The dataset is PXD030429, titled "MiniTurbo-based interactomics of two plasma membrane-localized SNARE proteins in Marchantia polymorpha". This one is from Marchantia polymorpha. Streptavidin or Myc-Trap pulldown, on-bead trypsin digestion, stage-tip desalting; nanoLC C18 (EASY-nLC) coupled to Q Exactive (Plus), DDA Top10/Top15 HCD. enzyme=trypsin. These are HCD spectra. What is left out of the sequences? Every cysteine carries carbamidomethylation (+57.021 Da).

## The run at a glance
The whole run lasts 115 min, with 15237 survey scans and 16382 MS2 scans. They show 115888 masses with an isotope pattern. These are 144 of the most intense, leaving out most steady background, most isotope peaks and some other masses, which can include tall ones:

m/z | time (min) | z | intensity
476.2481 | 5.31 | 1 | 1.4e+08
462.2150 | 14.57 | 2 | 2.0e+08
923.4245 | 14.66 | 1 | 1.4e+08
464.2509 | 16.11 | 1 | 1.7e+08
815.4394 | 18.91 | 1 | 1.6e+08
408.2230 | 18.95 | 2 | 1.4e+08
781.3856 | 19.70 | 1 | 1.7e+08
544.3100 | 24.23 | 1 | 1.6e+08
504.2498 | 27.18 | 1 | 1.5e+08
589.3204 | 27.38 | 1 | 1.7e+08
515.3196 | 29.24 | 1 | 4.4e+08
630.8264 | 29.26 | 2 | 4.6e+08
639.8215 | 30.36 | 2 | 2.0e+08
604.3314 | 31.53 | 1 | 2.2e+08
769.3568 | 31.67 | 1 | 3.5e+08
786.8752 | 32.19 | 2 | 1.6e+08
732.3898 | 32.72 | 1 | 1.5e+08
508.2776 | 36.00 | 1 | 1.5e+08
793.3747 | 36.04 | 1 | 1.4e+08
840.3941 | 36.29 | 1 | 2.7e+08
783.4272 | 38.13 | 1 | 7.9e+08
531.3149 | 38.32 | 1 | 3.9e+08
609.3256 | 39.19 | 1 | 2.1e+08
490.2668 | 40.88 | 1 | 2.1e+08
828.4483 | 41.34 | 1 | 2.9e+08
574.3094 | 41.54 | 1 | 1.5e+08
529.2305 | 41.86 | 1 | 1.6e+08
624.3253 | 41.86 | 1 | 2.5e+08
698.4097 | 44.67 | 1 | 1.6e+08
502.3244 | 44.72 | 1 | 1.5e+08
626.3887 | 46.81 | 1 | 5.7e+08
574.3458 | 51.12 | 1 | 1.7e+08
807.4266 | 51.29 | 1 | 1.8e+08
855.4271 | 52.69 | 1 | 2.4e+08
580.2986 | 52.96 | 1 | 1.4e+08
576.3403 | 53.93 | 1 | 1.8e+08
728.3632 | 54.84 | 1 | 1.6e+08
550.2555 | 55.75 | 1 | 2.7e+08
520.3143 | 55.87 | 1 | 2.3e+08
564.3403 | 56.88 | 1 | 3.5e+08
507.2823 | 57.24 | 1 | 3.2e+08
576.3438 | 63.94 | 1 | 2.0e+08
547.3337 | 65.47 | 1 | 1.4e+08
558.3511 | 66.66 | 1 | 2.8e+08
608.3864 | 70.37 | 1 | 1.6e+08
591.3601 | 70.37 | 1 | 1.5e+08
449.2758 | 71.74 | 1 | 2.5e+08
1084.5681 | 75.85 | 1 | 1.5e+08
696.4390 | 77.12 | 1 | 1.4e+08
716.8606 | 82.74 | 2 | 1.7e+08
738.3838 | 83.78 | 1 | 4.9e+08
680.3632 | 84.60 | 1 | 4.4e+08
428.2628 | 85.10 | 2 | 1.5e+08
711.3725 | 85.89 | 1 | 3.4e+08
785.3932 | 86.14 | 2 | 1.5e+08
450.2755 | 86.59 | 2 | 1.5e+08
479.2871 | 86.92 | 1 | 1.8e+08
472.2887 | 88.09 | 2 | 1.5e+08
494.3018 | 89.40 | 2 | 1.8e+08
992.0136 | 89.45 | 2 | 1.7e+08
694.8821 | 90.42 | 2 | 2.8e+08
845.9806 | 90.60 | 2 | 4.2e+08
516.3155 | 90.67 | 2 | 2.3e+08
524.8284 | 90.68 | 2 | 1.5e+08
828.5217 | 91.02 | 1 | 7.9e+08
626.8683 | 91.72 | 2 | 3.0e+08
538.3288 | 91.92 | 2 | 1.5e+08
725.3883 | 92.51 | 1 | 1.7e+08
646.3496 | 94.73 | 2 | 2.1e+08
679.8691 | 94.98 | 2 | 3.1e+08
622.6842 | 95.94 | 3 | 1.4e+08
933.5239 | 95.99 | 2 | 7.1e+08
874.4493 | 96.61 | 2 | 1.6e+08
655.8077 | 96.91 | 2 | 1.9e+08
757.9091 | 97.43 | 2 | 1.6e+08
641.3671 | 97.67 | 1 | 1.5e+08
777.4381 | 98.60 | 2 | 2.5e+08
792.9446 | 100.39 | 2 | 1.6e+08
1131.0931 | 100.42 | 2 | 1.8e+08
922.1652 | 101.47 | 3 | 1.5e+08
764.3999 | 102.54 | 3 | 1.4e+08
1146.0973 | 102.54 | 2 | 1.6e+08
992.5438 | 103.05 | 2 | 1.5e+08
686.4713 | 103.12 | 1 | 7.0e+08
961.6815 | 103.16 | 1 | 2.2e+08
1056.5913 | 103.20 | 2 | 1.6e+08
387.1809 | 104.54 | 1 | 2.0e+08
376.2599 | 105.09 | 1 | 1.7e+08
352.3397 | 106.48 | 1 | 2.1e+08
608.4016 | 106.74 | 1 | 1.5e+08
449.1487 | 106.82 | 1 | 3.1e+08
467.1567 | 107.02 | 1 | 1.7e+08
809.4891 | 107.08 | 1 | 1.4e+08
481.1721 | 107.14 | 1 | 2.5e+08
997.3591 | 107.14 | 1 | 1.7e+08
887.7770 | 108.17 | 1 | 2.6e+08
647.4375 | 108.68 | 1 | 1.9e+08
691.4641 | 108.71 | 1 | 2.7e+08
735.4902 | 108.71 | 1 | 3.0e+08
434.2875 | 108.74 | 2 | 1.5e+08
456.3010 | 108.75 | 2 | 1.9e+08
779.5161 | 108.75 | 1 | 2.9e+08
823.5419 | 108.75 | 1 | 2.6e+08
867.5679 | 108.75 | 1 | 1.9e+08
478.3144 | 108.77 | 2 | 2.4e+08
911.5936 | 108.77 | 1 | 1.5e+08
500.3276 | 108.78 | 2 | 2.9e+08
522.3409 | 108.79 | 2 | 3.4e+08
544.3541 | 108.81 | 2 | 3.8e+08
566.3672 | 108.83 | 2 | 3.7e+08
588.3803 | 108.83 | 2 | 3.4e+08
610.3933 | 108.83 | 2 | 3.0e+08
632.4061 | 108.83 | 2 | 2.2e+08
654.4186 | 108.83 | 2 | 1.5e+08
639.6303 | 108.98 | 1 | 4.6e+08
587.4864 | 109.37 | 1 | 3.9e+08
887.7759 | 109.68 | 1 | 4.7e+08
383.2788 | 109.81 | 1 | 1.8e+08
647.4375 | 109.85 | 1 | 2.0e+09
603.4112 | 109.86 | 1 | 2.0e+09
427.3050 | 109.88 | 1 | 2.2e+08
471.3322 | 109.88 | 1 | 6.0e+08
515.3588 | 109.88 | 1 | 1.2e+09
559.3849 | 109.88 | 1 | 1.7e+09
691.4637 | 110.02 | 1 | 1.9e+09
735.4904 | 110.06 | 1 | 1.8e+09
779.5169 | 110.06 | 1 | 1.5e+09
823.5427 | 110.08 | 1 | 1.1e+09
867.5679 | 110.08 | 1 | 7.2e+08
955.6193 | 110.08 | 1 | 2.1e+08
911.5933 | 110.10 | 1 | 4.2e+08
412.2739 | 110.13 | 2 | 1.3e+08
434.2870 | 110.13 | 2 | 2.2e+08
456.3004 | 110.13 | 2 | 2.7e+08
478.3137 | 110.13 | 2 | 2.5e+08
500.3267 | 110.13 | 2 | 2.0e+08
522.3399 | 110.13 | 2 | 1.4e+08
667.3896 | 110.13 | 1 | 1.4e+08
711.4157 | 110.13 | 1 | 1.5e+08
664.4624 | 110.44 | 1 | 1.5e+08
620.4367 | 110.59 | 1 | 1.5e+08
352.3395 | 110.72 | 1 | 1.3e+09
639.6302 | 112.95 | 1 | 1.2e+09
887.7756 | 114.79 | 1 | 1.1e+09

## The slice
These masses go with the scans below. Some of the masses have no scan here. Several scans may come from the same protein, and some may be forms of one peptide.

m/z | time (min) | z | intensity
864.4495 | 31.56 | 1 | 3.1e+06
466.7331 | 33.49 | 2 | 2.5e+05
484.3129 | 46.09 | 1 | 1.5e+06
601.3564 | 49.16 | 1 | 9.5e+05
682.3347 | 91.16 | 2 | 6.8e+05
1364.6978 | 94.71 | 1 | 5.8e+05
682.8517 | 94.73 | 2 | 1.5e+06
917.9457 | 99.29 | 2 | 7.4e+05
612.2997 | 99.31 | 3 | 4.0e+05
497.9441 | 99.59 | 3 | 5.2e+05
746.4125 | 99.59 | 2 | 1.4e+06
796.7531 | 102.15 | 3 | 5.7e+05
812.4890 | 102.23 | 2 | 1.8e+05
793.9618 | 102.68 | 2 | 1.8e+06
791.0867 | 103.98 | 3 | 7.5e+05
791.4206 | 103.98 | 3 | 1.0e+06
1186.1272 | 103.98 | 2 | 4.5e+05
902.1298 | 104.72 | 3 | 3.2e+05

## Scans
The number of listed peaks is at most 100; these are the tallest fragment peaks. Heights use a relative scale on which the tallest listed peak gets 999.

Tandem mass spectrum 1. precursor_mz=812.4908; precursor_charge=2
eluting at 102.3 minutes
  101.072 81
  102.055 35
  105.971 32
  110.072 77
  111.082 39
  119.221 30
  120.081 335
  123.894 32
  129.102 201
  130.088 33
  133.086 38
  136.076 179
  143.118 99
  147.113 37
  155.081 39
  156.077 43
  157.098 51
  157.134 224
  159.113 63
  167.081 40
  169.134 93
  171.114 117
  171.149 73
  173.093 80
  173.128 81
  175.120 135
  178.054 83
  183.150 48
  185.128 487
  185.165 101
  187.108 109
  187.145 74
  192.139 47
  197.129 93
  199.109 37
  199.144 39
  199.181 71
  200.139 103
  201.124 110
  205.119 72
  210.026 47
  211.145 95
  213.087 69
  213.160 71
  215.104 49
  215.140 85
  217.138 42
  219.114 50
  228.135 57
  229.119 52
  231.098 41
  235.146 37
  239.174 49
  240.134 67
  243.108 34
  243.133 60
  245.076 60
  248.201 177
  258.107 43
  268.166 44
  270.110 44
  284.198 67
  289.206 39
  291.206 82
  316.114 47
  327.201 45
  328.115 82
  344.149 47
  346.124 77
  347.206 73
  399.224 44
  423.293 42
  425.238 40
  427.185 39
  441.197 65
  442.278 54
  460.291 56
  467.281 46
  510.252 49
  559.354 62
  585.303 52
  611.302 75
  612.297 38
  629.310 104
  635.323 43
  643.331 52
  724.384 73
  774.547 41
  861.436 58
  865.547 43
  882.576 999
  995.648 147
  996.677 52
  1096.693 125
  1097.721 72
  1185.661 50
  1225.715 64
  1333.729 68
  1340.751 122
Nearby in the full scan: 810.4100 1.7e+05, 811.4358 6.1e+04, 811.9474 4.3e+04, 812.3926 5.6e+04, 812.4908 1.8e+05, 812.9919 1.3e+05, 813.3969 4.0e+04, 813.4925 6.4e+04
Interpreted peaks: y8+ (882.576), b2+ (185.128), a2+ (157.134), y9+ (995.648), y1+ (175.120), y10+ (1096.693), b6+ (629.310), int. DET-H2O (328.115), int. DET (346.124), b6-H2O+ (611.302), y3+ (347.206), b7-H2O+ (724.384), b3+ (284.198), y5+ (559.354), y4+ (460.291), y4-H2O+ (442.278), b5-H2O+ (510.252), b4+ (399.224), y8-NH3+ (865.547), int. PIIV (423.293), imm. E (102.055)
Best match: ALVDETLPIIVIATR
Confidence: confident, 99%
From: glutamine--fructose-6-phosphate transaminase (isomerizing) (MARPO_0131s0027, A0A2R6W861)

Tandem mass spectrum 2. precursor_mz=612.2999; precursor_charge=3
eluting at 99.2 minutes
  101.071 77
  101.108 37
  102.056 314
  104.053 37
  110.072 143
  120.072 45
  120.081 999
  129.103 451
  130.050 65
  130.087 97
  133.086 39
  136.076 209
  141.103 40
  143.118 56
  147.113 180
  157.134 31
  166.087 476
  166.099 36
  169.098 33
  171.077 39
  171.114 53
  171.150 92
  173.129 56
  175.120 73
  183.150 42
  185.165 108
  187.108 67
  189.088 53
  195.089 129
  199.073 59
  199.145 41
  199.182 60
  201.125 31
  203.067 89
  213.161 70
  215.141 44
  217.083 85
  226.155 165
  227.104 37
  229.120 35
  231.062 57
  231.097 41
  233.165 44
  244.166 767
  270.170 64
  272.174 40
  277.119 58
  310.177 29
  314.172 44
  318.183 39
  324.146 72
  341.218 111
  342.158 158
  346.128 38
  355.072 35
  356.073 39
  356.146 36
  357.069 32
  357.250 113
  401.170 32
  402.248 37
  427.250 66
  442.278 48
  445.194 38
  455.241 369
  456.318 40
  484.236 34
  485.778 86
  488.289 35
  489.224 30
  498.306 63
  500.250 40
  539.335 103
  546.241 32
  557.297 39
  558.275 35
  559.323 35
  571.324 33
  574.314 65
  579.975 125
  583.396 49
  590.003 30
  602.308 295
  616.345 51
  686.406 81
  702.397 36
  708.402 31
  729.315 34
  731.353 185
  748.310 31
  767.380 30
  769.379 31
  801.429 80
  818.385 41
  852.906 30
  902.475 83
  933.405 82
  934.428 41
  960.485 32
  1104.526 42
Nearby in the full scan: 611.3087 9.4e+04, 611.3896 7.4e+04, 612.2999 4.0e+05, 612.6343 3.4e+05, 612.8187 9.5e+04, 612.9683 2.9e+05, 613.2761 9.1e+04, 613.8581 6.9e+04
Interpreted peaks: imm. F (120.081), y2+ (244.166), y1-H2O+ (129.103), b4+ (455.241), imm. E (102.056), b5+ (602.308), b6+ (731.353), y1+ (147.113), y2-H2O+ (226.155), b3+ (342.158), imm. H (110.072), b2+ (195.089), y3+ (357.250), int. VI-CO (185.165), y1-NH3+ (130.087), int. SD (203.067), int. ES (217.083), y8+ (902.475), b8+ (933.405), y6+ (686.406), y7+ (801.429), b3-H2O+ (324.146), int. VI (213.161), a5+ (574.314), int. ES-H2O (199.073), int. FE (277.119), int. ES-CO (189.088), int. TE (231.097), b7+ (818.385), y9-H2O++ (500.250), y4+ (456.318), int. GFI (318.183), int. DTEV (445.194), imm. K (101.108), int. EV (229.120), int. EV-CO (201.125)
Best match: HGFIFESDTDTEVIPK
Confidence: confident, 99%
From: glutamine--fructose-6-phosphate transaminase (isomerizing) (MARPO_0131s0027, A0A2R6W861)

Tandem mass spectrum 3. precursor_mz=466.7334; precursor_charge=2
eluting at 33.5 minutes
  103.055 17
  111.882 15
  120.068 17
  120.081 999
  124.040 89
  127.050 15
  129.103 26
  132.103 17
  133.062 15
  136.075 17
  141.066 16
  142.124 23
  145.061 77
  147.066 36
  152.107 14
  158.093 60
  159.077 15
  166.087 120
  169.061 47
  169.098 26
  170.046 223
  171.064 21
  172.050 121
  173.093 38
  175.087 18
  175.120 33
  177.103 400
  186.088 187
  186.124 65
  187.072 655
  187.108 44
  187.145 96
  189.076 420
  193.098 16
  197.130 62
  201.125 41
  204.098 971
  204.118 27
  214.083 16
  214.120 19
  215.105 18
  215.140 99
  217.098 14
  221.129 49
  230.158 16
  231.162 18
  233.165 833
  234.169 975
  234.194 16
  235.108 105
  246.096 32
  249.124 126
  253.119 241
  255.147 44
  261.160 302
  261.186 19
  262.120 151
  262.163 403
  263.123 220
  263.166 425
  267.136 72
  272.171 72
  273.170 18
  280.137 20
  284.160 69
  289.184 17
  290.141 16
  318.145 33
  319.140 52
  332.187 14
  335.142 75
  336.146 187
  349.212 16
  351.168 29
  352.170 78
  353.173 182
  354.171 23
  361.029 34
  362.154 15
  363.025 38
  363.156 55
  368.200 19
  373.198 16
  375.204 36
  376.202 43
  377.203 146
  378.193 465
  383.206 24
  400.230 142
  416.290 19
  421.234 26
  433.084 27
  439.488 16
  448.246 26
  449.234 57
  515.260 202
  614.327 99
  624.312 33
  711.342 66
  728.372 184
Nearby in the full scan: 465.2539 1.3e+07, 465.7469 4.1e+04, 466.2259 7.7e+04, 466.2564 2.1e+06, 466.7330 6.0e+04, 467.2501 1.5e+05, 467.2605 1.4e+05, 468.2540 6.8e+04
Interpreted peaks: imm. F (120.081), a2+ (177.103), y4+ (515.260), y6+ (728.372), y3+ (400.230), y4-H2O++ (249.124), y5+ (614.327), y2+ (272.171), y6-NH3+ (711.342), y1-NH3+ (158.093), b3+ (319.140), y2-NH3+ (255.147), y1+ (175.120), y3-NH3+ (383.206)
Best match: GFNVDQPR
Confidence: confident, 99%
From: glutamine--fructose-6-phosphate transaminase (isomerizing) (MARPO_0131s0027, A0A2R6W861)

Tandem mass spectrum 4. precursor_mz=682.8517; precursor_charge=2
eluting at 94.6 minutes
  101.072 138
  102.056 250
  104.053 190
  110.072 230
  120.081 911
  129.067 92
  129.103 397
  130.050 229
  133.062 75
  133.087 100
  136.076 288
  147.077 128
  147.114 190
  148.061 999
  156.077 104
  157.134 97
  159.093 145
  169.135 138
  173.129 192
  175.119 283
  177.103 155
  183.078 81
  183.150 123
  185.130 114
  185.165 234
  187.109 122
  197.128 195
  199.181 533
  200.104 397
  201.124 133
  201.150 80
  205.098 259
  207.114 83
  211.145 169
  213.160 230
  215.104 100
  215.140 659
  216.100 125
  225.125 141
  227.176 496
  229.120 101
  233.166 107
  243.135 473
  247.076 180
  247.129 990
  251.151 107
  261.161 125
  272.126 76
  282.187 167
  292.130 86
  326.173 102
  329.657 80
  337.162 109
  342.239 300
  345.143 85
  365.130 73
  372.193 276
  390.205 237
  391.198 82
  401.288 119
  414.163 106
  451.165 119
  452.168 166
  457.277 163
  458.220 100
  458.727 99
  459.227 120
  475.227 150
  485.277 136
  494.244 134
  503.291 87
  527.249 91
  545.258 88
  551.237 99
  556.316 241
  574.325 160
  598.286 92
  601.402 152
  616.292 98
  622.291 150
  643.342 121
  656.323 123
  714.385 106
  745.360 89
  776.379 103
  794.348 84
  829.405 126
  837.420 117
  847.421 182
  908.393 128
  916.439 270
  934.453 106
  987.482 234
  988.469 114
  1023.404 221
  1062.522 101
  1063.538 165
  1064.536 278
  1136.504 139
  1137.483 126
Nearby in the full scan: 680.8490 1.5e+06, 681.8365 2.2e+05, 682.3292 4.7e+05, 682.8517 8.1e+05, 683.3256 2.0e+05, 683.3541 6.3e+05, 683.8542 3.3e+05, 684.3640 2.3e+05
Interpreted peaks: y1+ (148.061), y2+ (247.129), imm. F (120.081), a2+ (215.140), b2+ (243.135), b3-H2O+ (372.193), b9-H2O+ (916.439), a1+ (102.056), b5-H2O+ (556.316), b3+ (390.205), b10-H2O+ (987.482), y1-H2O+ (130.050), b8+ (847.421), b5+ (574.325), b2-H2O+ (225.125), b4-H2O+ (485.277), b8-H2O+ (829.405), b6-H2O+ (643.342), b9+ (934.453), b7+ (776.379), y2-H2O+ (229.120), b4+ (503.291), int. ASDA (345.143)
Best match: EIFLASDASALVE
Confidence: confident, 99%
From: glutamine--fructose-6-phosphate transaminase (isomerizing) (MARPO_0131s0027, A0A2R6W861)

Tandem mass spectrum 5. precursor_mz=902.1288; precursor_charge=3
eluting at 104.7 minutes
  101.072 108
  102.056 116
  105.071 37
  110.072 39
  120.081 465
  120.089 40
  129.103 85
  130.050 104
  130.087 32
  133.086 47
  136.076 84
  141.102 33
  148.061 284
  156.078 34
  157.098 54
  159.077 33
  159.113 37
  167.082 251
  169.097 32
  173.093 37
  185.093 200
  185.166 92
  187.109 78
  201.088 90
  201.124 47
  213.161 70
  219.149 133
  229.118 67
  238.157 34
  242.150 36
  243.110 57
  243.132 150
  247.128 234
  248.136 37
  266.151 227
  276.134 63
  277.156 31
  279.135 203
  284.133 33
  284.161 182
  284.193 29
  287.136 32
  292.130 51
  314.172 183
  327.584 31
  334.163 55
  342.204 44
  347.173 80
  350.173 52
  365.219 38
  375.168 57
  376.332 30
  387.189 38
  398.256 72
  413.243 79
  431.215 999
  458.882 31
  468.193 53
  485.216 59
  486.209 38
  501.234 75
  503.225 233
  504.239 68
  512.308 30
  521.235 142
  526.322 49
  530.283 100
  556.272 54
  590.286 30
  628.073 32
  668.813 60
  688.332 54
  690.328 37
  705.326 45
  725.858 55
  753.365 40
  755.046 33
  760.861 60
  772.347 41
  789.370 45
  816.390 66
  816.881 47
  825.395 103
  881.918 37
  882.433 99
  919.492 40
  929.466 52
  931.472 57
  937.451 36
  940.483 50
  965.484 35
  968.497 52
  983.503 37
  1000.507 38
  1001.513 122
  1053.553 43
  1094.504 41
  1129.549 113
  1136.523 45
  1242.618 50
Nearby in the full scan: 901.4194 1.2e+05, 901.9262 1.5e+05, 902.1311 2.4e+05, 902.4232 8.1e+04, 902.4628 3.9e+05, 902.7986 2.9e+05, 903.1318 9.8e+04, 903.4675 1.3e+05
Interpreted peaks: y4+ (431.215), imm. F (120.081), y1+ (148.061), y2+ (247.128), b6-H2O+ (503.225), int. VPS-H2O (266.151), int. LAE (314.172), int. VPS (284.161), b6+ (521.235), imm. E (102.056), imm. Q (101.072), y1-H2O+ (130.050), y5+ (530.283), int. AELV (413.243), y2-H2O+ (229.118), int. FGA (276.134), b4-H2O+ (375.168), y3+ (334.163), int. PSFLEN (688.332), int. SFG (292.130), b8+ (705.326), int. ELV (342.204), b11+ (1094.504), b10+ (965.484), b2+ (159.077)
Best match: GTSFGAPSFLENQLAELVIEAVPSVE
Confidence: probable, 90%
From: glutamate-1-semialdehyde 2,1-aminomutase (MARPO_0094s0038, A0A2R6WG96)

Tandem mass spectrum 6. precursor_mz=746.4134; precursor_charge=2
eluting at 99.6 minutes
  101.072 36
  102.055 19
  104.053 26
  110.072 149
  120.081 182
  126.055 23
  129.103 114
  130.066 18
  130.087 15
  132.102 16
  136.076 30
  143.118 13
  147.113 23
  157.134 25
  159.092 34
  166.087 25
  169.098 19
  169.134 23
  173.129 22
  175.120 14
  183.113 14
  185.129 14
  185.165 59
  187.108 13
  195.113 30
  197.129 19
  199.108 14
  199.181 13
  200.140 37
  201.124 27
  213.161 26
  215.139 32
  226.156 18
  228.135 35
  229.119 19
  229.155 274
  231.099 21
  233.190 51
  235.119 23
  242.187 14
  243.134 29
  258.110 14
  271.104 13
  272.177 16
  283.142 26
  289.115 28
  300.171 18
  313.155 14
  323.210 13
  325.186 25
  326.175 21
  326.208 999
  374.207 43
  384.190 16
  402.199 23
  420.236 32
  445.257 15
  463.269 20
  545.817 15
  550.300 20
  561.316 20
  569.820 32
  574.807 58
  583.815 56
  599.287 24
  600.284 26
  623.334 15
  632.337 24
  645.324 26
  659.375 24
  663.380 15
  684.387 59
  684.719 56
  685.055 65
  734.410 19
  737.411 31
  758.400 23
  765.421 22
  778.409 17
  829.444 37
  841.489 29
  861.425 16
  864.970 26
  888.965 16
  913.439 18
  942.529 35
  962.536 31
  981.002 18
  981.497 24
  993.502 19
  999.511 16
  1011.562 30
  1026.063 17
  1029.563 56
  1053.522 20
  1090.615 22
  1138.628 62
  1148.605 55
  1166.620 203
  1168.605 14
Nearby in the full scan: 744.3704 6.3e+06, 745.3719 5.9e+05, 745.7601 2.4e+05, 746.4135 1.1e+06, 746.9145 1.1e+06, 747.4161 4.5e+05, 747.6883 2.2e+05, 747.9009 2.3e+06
Interpreted peaks: y3+ (326.208), y2+ (229.155), b12+ (1166.620), imm. H (110.072), a12+ (1138.628), b12-H2O++ (574.807), b11+ (1029.563), b12++ (583.815), b12-H2O+ (1148.605), a5+ (374.207), b9+ (829.444), int. GGL (228.135), b10+ (942.529), y9+ (962.536), p-H2O++ (737.411), b11-H2O+ (1011.562), int. PP (195.113), b4+ (289.115), int. IS (201.124), b7+ (645.324), int. LA-CO (157.134), b13++ (632.337), y13++ (659.375), b5+ (402.199), int. HP (235.119), b8+ (758.400), int. IS-CO (173.129), y10+ (1090.615), y5+ (550.300), y4+ (463.269), int. DL (229.119), y7+ (734.410), y1+ (132.102), b5-H2O+ (384.190), b13-H2O++ (623.334), y6+ (663.380), y4-H2O+ (445.257), y10++ (545.817), int. LA (185.129), int. LK (242.187), int. IS-H2O (183.113), b4-H2O+ (271.104)
Best match: SSGGLKDLAISHPPL
Confidence: confident, 99%
From: glutamine--fructose-6-phosphate transaminase (isomerizing) (MARPO_0131s0027, A0A2R6W861)

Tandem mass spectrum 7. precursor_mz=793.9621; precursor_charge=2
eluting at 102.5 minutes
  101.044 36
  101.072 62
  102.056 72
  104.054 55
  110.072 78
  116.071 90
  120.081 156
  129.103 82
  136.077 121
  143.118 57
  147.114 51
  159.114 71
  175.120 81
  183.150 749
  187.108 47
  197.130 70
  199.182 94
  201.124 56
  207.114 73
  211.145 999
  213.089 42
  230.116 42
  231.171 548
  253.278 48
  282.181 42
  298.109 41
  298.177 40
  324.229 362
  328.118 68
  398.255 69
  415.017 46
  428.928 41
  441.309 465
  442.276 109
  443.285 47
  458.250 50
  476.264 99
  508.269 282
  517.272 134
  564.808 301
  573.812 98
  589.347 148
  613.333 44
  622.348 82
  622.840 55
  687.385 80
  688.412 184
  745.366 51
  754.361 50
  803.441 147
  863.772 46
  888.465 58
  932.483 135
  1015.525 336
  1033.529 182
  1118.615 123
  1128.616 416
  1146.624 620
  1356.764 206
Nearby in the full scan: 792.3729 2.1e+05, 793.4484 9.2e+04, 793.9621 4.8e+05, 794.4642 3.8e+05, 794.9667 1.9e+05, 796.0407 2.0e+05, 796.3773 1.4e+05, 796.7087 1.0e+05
Interpreted peaks: int. PL (211.145), int. PL-CO (183.150), b11+ (1146.624), y2+ (231.171), y4+ (441.309), b11-H2O+ (1128.616), int. LPI (324.229), b10-H2O+ (1015.525), b11-H2O++ (564.808), b10-H2O++ (508.269), b13+ (1356.764), b7+ (688.412), b10+ (1033.529), b6+ (589.347), b8+ (803.441), b9+ (932.483), b10++ (517.272), b5+ (476.264), b11++ (573.812), b12++ (622.348), imm. H (110.072), imm. E (102.056), b5-H2O+ (458.250), b12-H2O++ (613.333), int. PLA (282.181)
Best match: HGPLALVDETLPIIV
Confidence: confident, 99%
From: glutamine--fructose-6-phosphate transaminase (isomerizing) (MARPO_0131s0027, A0A2R6W861)

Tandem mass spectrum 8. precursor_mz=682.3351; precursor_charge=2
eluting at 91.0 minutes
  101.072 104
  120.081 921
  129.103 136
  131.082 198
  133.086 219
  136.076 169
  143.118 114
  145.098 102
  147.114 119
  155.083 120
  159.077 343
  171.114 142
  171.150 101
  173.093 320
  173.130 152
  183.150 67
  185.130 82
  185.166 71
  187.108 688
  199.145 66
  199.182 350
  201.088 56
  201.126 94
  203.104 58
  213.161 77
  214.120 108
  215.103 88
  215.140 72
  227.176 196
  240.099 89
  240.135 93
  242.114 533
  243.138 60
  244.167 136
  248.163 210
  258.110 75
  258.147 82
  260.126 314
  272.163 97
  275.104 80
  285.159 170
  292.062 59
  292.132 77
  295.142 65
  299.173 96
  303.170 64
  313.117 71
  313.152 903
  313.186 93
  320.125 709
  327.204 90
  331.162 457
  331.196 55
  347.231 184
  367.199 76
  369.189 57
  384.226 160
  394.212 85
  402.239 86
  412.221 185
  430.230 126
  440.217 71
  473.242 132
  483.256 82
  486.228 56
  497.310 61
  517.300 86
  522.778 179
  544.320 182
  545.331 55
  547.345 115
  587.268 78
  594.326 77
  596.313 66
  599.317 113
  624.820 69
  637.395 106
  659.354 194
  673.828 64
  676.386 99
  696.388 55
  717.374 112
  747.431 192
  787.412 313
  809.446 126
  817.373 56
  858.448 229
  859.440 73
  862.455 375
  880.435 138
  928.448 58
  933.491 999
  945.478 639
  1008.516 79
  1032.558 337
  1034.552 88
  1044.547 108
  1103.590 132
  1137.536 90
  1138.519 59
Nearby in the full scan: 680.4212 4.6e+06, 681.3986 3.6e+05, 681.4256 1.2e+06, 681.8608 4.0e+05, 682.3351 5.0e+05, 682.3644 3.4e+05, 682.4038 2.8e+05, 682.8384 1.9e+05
Interpreted peaks: imm. F (120.081), b3+ (320.125), y9+ (945.478), y7+ (787.412), y8+ (858.448), y6+ (659.354), y5+ (544.320), y10++ (522.778), y2+ (244.167), y1-H2O+ (129.103), y9++ (473.242), y1+ (147.114), y10+ (1044.547), imm. Q (101.072), int. VSA-H2O (240.135), y7++ (394.212), int. VSA (258.147), a3+ (292.132), y12++ (624.820), y11++ (596.313), p-NH3++ (673.828), y9-NH3+ (928.448)
Best match: DGFVSAQDSGRPK
Confidence: confident, 99%
From: glutamine--fructose-6-phosphate transaminase (isomerizing) (MARPO_0131s0027, A0A2R6W861)

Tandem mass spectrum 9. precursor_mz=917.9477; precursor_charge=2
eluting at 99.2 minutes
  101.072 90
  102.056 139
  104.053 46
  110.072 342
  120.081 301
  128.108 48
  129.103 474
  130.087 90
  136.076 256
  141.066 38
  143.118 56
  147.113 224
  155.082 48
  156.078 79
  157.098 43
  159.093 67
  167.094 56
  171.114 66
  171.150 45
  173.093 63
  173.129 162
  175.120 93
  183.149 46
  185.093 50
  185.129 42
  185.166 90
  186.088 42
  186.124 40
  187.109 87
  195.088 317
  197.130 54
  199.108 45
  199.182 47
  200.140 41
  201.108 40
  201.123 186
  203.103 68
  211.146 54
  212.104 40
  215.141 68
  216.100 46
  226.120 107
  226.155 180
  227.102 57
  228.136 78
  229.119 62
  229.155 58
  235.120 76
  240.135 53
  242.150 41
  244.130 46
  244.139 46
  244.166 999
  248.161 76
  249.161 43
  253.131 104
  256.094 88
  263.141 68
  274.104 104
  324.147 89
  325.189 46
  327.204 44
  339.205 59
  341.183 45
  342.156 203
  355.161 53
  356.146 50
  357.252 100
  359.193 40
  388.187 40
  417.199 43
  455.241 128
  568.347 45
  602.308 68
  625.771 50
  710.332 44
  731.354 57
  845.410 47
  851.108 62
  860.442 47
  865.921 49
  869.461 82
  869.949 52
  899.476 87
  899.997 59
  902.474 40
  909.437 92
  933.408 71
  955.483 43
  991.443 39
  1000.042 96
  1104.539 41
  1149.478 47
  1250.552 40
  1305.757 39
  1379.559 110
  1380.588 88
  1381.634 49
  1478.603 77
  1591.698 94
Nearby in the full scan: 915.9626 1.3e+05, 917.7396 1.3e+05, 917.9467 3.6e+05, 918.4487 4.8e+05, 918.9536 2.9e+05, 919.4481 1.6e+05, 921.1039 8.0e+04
The same neutral mass as scan 2, in a different charge state and at about the same time. Shared peaks include that scan's b4+, b5+, b6+, b8+, y1+, y2+, y3+ and y8+.
Interpreted peaks: y2+ (244.166), y1-H2O+ (129.103), imm. H (110.072), b2+ (195.088), imm. F (120.081), y1+ (147.113), b3+ (342.156), y2-H2O+ (226.155), imm. E (102.056), b4+ (455.241), b12+ (1379.559), y3+ (357.252), p-NH3++ (909.437), y1-NH3+ (130.087), b3-H2O+ (324.147), b8+ (933.408), b5+ (602.308), b6+ (731.354), a2+ (167.094), b11++ (625.771), b10+ (1149.478), y10+ (1104.539), b11+ (1250.552), y8+ (902.474)
Best match: HGFIFESDTDTEVIPK
Confidence: confident, 99%
From: glutamine--fructose-6-phosphate transaminase (isomerizing) (MARPO_0131s0027, A0A2R6W861)

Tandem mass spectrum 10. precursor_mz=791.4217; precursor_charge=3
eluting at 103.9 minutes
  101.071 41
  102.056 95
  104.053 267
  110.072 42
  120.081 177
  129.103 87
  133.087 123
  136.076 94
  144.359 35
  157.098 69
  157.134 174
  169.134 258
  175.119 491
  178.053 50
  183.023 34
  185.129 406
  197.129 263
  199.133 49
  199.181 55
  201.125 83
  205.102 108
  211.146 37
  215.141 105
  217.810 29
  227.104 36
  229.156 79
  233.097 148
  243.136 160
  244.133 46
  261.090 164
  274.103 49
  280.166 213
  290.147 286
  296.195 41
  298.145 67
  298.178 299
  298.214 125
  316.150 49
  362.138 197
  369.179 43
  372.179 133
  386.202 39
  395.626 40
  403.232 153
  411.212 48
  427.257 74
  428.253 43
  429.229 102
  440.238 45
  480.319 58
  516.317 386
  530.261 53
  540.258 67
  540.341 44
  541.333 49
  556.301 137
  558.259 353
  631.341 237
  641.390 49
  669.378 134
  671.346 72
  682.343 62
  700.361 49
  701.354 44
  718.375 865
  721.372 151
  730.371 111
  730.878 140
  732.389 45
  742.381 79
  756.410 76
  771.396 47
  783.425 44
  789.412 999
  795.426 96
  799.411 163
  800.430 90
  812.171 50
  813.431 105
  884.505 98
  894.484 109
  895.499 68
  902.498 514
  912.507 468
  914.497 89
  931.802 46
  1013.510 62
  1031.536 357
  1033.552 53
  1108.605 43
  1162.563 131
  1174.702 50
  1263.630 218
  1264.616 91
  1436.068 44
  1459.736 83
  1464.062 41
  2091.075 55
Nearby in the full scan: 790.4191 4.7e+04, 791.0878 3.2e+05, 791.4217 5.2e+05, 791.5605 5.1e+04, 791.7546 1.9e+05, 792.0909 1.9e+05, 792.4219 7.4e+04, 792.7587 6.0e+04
Interpreted peaks: y7+ (789.412), y6+ (718.375), y8+ (902.498), y1+ (175.119), b9+ (912.507), b2+ (185.129), y4+ (516.317), y9+ (1031.536), int. PVTME (558.259), int. PVT (298.178), y2+ (290.147), imm. M (104.053), int. VP (197.129), int. VP-CO (169.134), y5+ (631.341), y11+ (1263.630), int. PVT-H2O (280.166), int. TME (362.138), a2+ (157.134), int. ME (261.090), y15-H2O++ (799.411), int. LE (243.136), y3+ (403.232), y13-H2O++ (721.372), int. TM (233.097), y13++ iso1 (730.878), b5+ (556.301), b6+ (669.378), int. LEE (372.179), y10+ (1162.563), b3+ (298.214), y13++ (730.371), b9-H2O+ (894.484), int. TM-CO (205.102), b8+ (813.431), int. LE-CO (215.141), a9+ (884.505), b8-H2O+ (795.426), imm. E (102.056), int. GV-CO (129.103), y13+ (1459.736), int. LS (201.125), b7+ (756.410), b4+ (427.257), int. PVTMEI (671.346), int. GV (157.098), a6+ (641.390), y6-H2O+ (700.361), int. ASD (274.103), int. SDL (316.150), y7-H2O+ (771.396), y6-NH3+ (701.354), int. VPV (296.195), y3-NH3+ (386.202)
Best match: ALLEELSGVPVTMEIASDLLDR with an M+1 precursor
Confidence: confident, 99%
From: glutamine--fructose-6-phosphate transaminase (isomerizing) (MARPO_0131s0027, A0A2R6W861)

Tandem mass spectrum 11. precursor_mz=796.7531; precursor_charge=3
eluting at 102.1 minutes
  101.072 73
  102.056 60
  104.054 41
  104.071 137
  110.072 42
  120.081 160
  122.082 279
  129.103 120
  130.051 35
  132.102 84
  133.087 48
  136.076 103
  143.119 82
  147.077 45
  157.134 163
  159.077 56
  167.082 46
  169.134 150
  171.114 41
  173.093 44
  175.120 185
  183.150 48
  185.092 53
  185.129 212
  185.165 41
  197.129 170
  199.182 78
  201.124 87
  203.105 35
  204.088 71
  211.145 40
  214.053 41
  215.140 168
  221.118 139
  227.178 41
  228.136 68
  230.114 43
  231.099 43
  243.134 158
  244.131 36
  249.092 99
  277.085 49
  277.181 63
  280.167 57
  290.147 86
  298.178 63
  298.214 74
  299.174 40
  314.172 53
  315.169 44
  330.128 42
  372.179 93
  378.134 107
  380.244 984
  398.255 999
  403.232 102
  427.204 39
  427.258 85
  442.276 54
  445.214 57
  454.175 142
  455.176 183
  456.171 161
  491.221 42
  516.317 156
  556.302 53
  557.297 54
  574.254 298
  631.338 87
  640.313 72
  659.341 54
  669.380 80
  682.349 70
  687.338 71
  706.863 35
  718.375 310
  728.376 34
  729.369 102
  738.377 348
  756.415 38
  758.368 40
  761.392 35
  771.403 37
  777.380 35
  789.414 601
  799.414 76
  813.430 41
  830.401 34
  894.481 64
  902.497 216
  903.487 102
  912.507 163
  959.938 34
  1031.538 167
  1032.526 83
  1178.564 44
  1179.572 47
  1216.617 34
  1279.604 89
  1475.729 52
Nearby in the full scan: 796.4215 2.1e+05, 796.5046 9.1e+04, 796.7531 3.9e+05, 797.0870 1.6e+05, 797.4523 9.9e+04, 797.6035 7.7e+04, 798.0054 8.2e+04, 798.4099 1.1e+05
Interpreted peaks: y7+ (789.414), y13++ (738.377), y6+ (718.375), int. PVTM(ox)E (574.254), y8+ (902.497), b2+ (185.129), y1+ (175.120), y9+ (1031.538), b9+ (912.507), a2+ (157.134), y4+ (516.317), int. TM(ox)E (378.134), y3+ (403.232), y13-H2O++ (729.369), int. LEE (372.179), y11+ (1279.604), y5+ (631.338), y2+ (290.147), b4+ (427.258), b6+ (669.380), b3+ (298.214), y11++ (640.313), int. PVTM(ox)EI (687.338), b9-H2O+ (894.481), int. PVT (298.178), imm. E (102.056), int. PVTM(ox) (445.214), int. PVT-H2O (280.167), int. EIA (314.172), b5+ (556.302), y13+ (1475.729), y10+ iso1 (1179.572), y10+ (1178.564), int. TM(ox)EI (491.221), imm. M (104.054), b8+ (813.430), b7+ (756.415), y7-H2O+ (771.403), int. SGV (244.131)
Best match: ALLEELSGVPVTM(ox)EIASDLLDR with an M+1 precursor
Confidence: confident, 99%
From: glutamine--fructose-6-phosphate transaminase (isomerizing) (MARPO_0131s0027, A0A2R6W861)

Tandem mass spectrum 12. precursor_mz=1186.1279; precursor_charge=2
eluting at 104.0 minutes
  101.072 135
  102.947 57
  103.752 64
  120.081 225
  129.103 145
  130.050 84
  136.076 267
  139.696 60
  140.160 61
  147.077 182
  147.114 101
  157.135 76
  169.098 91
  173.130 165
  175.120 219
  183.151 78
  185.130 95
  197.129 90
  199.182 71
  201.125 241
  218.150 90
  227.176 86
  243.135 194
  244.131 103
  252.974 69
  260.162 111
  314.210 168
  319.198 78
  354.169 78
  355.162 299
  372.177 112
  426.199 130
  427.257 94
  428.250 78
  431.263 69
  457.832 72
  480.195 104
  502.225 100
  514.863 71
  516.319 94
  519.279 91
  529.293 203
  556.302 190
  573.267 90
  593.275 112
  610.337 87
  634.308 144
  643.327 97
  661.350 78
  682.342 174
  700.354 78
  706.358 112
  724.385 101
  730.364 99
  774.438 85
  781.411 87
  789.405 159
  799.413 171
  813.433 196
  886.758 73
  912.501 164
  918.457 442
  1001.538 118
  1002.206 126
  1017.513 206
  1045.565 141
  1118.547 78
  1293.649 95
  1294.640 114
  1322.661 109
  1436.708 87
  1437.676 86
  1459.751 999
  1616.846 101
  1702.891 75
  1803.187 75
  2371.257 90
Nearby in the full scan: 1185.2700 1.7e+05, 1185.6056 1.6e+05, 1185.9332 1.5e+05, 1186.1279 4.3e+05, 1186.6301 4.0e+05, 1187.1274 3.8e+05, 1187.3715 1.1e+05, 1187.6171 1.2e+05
Interpreted peaks: y13+ (1459.751), y1+ (175.120), b8+ (813.433), b5+ (556.302), y15-H2O++ (799.413), b9+ (912.501), y7+ (789.405), int. LEE (372.177), int. SGV (244.131), y13++ (730.364), b2+ (185.130), y4+ (516.319), b4+ (427.257), p+ (2371.257), y6-H2O+ (700.354), int. LEE-H2O (354.169), a2+ (157.135), y16+ (1702.891)
Best match: ALLEELSGVPVTMEIASDLLDR
Confidence: probable, 90%
From: glutamine--fructose-6-phosphate transaminase (isomerizing) (MARPO_0131s0027, A0A2R6W861)

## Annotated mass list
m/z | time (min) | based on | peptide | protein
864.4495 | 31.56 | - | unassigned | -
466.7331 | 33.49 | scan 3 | GFNVDQPR | glutamine--fructose-6-phosphate transaminase (isomerizing) (A0A2R6W861)
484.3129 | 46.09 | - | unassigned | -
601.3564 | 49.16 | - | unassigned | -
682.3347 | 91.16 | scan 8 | DGFVSAQDSGRPK | glutamine--fructose-6-phosphate transaminase (isomerizing) (A0A2R6W861)
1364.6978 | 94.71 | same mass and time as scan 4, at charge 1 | EIFLASDASALVE | glutamine--fructose-6-phosphate transaminase (isomerizing) (A0A2R6W861)
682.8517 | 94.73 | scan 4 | EIFLASDASALVE | glutamine--fructose-6-phosphate transaminase (isomerizing) (A0A2R6W861)
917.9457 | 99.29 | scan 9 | HGFIFESDTDTEVIPK | glutamine--fructose-6-phosphate transaminase (isomerizing) (A0A2R6W861)
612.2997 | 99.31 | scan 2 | HGFIFESDTDTEVIPK | glutamine--fructose-6-phosphate transaminase (isomerizing) (A0A2R6W861)
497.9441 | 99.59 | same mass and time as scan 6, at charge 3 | SSGGLKDLAISHPPL | glutamine--fructose-6-phosphate transaminase (isomerizing) (A0A2R6W861)
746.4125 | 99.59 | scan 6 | SSGGLKDLAISHPPL | glutamine--fructose-6-phosphate transaminase (isomerizing) (A0A2R6W861)
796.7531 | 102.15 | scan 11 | ALLEELSGVPVTM(ox)EIASDLLDR with an M+1 precursor | glutamine--fructose-6-phosphate transaminase (isomerizing) (A0A2R6W861)
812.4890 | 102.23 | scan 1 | ALVDETLPIIVIATR | glutamine--fructose-6-phosphate transaminase (isomerizing) (A0A2R6W861)
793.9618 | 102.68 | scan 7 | HGPLALVDETLPIIV | glutamine--fructose-6-phosphate transaminase (isomerizing) (A0A2R6W861)
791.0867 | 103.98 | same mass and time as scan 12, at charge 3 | ALLEELSGVPVTMEIASDLLDR | glutamine--fructose-6-phosphate transaminase (isomerizing) (A0A2R6W861)
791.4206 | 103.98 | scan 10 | ALLEELSGVPVTMEIASDLLDR with an M+1 precursor | glutamine--fructose-6-phosphate transaminase (isomerizing) (A0A2R6W861)
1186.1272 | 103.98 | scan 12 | ALLEELSGVPVTMEIASDLLDR | glutamine--fructose-6-phosphate transaminase (isomerizing) (A0A2R6W861)
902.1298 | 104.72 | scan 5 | GTSFGAPSFLENQLAELVIEAVPSVE | glutamate-1-semialdehyde 2,1-aminomutase (A0A2R6WG96)

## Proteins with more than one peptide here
- Scans 1, 2, 3, 4, 6, 7, 8, 9, 10, 11 and 12: 8 peptides of glutamine--fructose-6-phosphate transaminase (isomerizing) (MARPO_0131s0027, A0A2R6W861). These scans cover residues 52-66, 150-165, 243-268, 397-418, 588-606 and 678-685 of its 694 residues.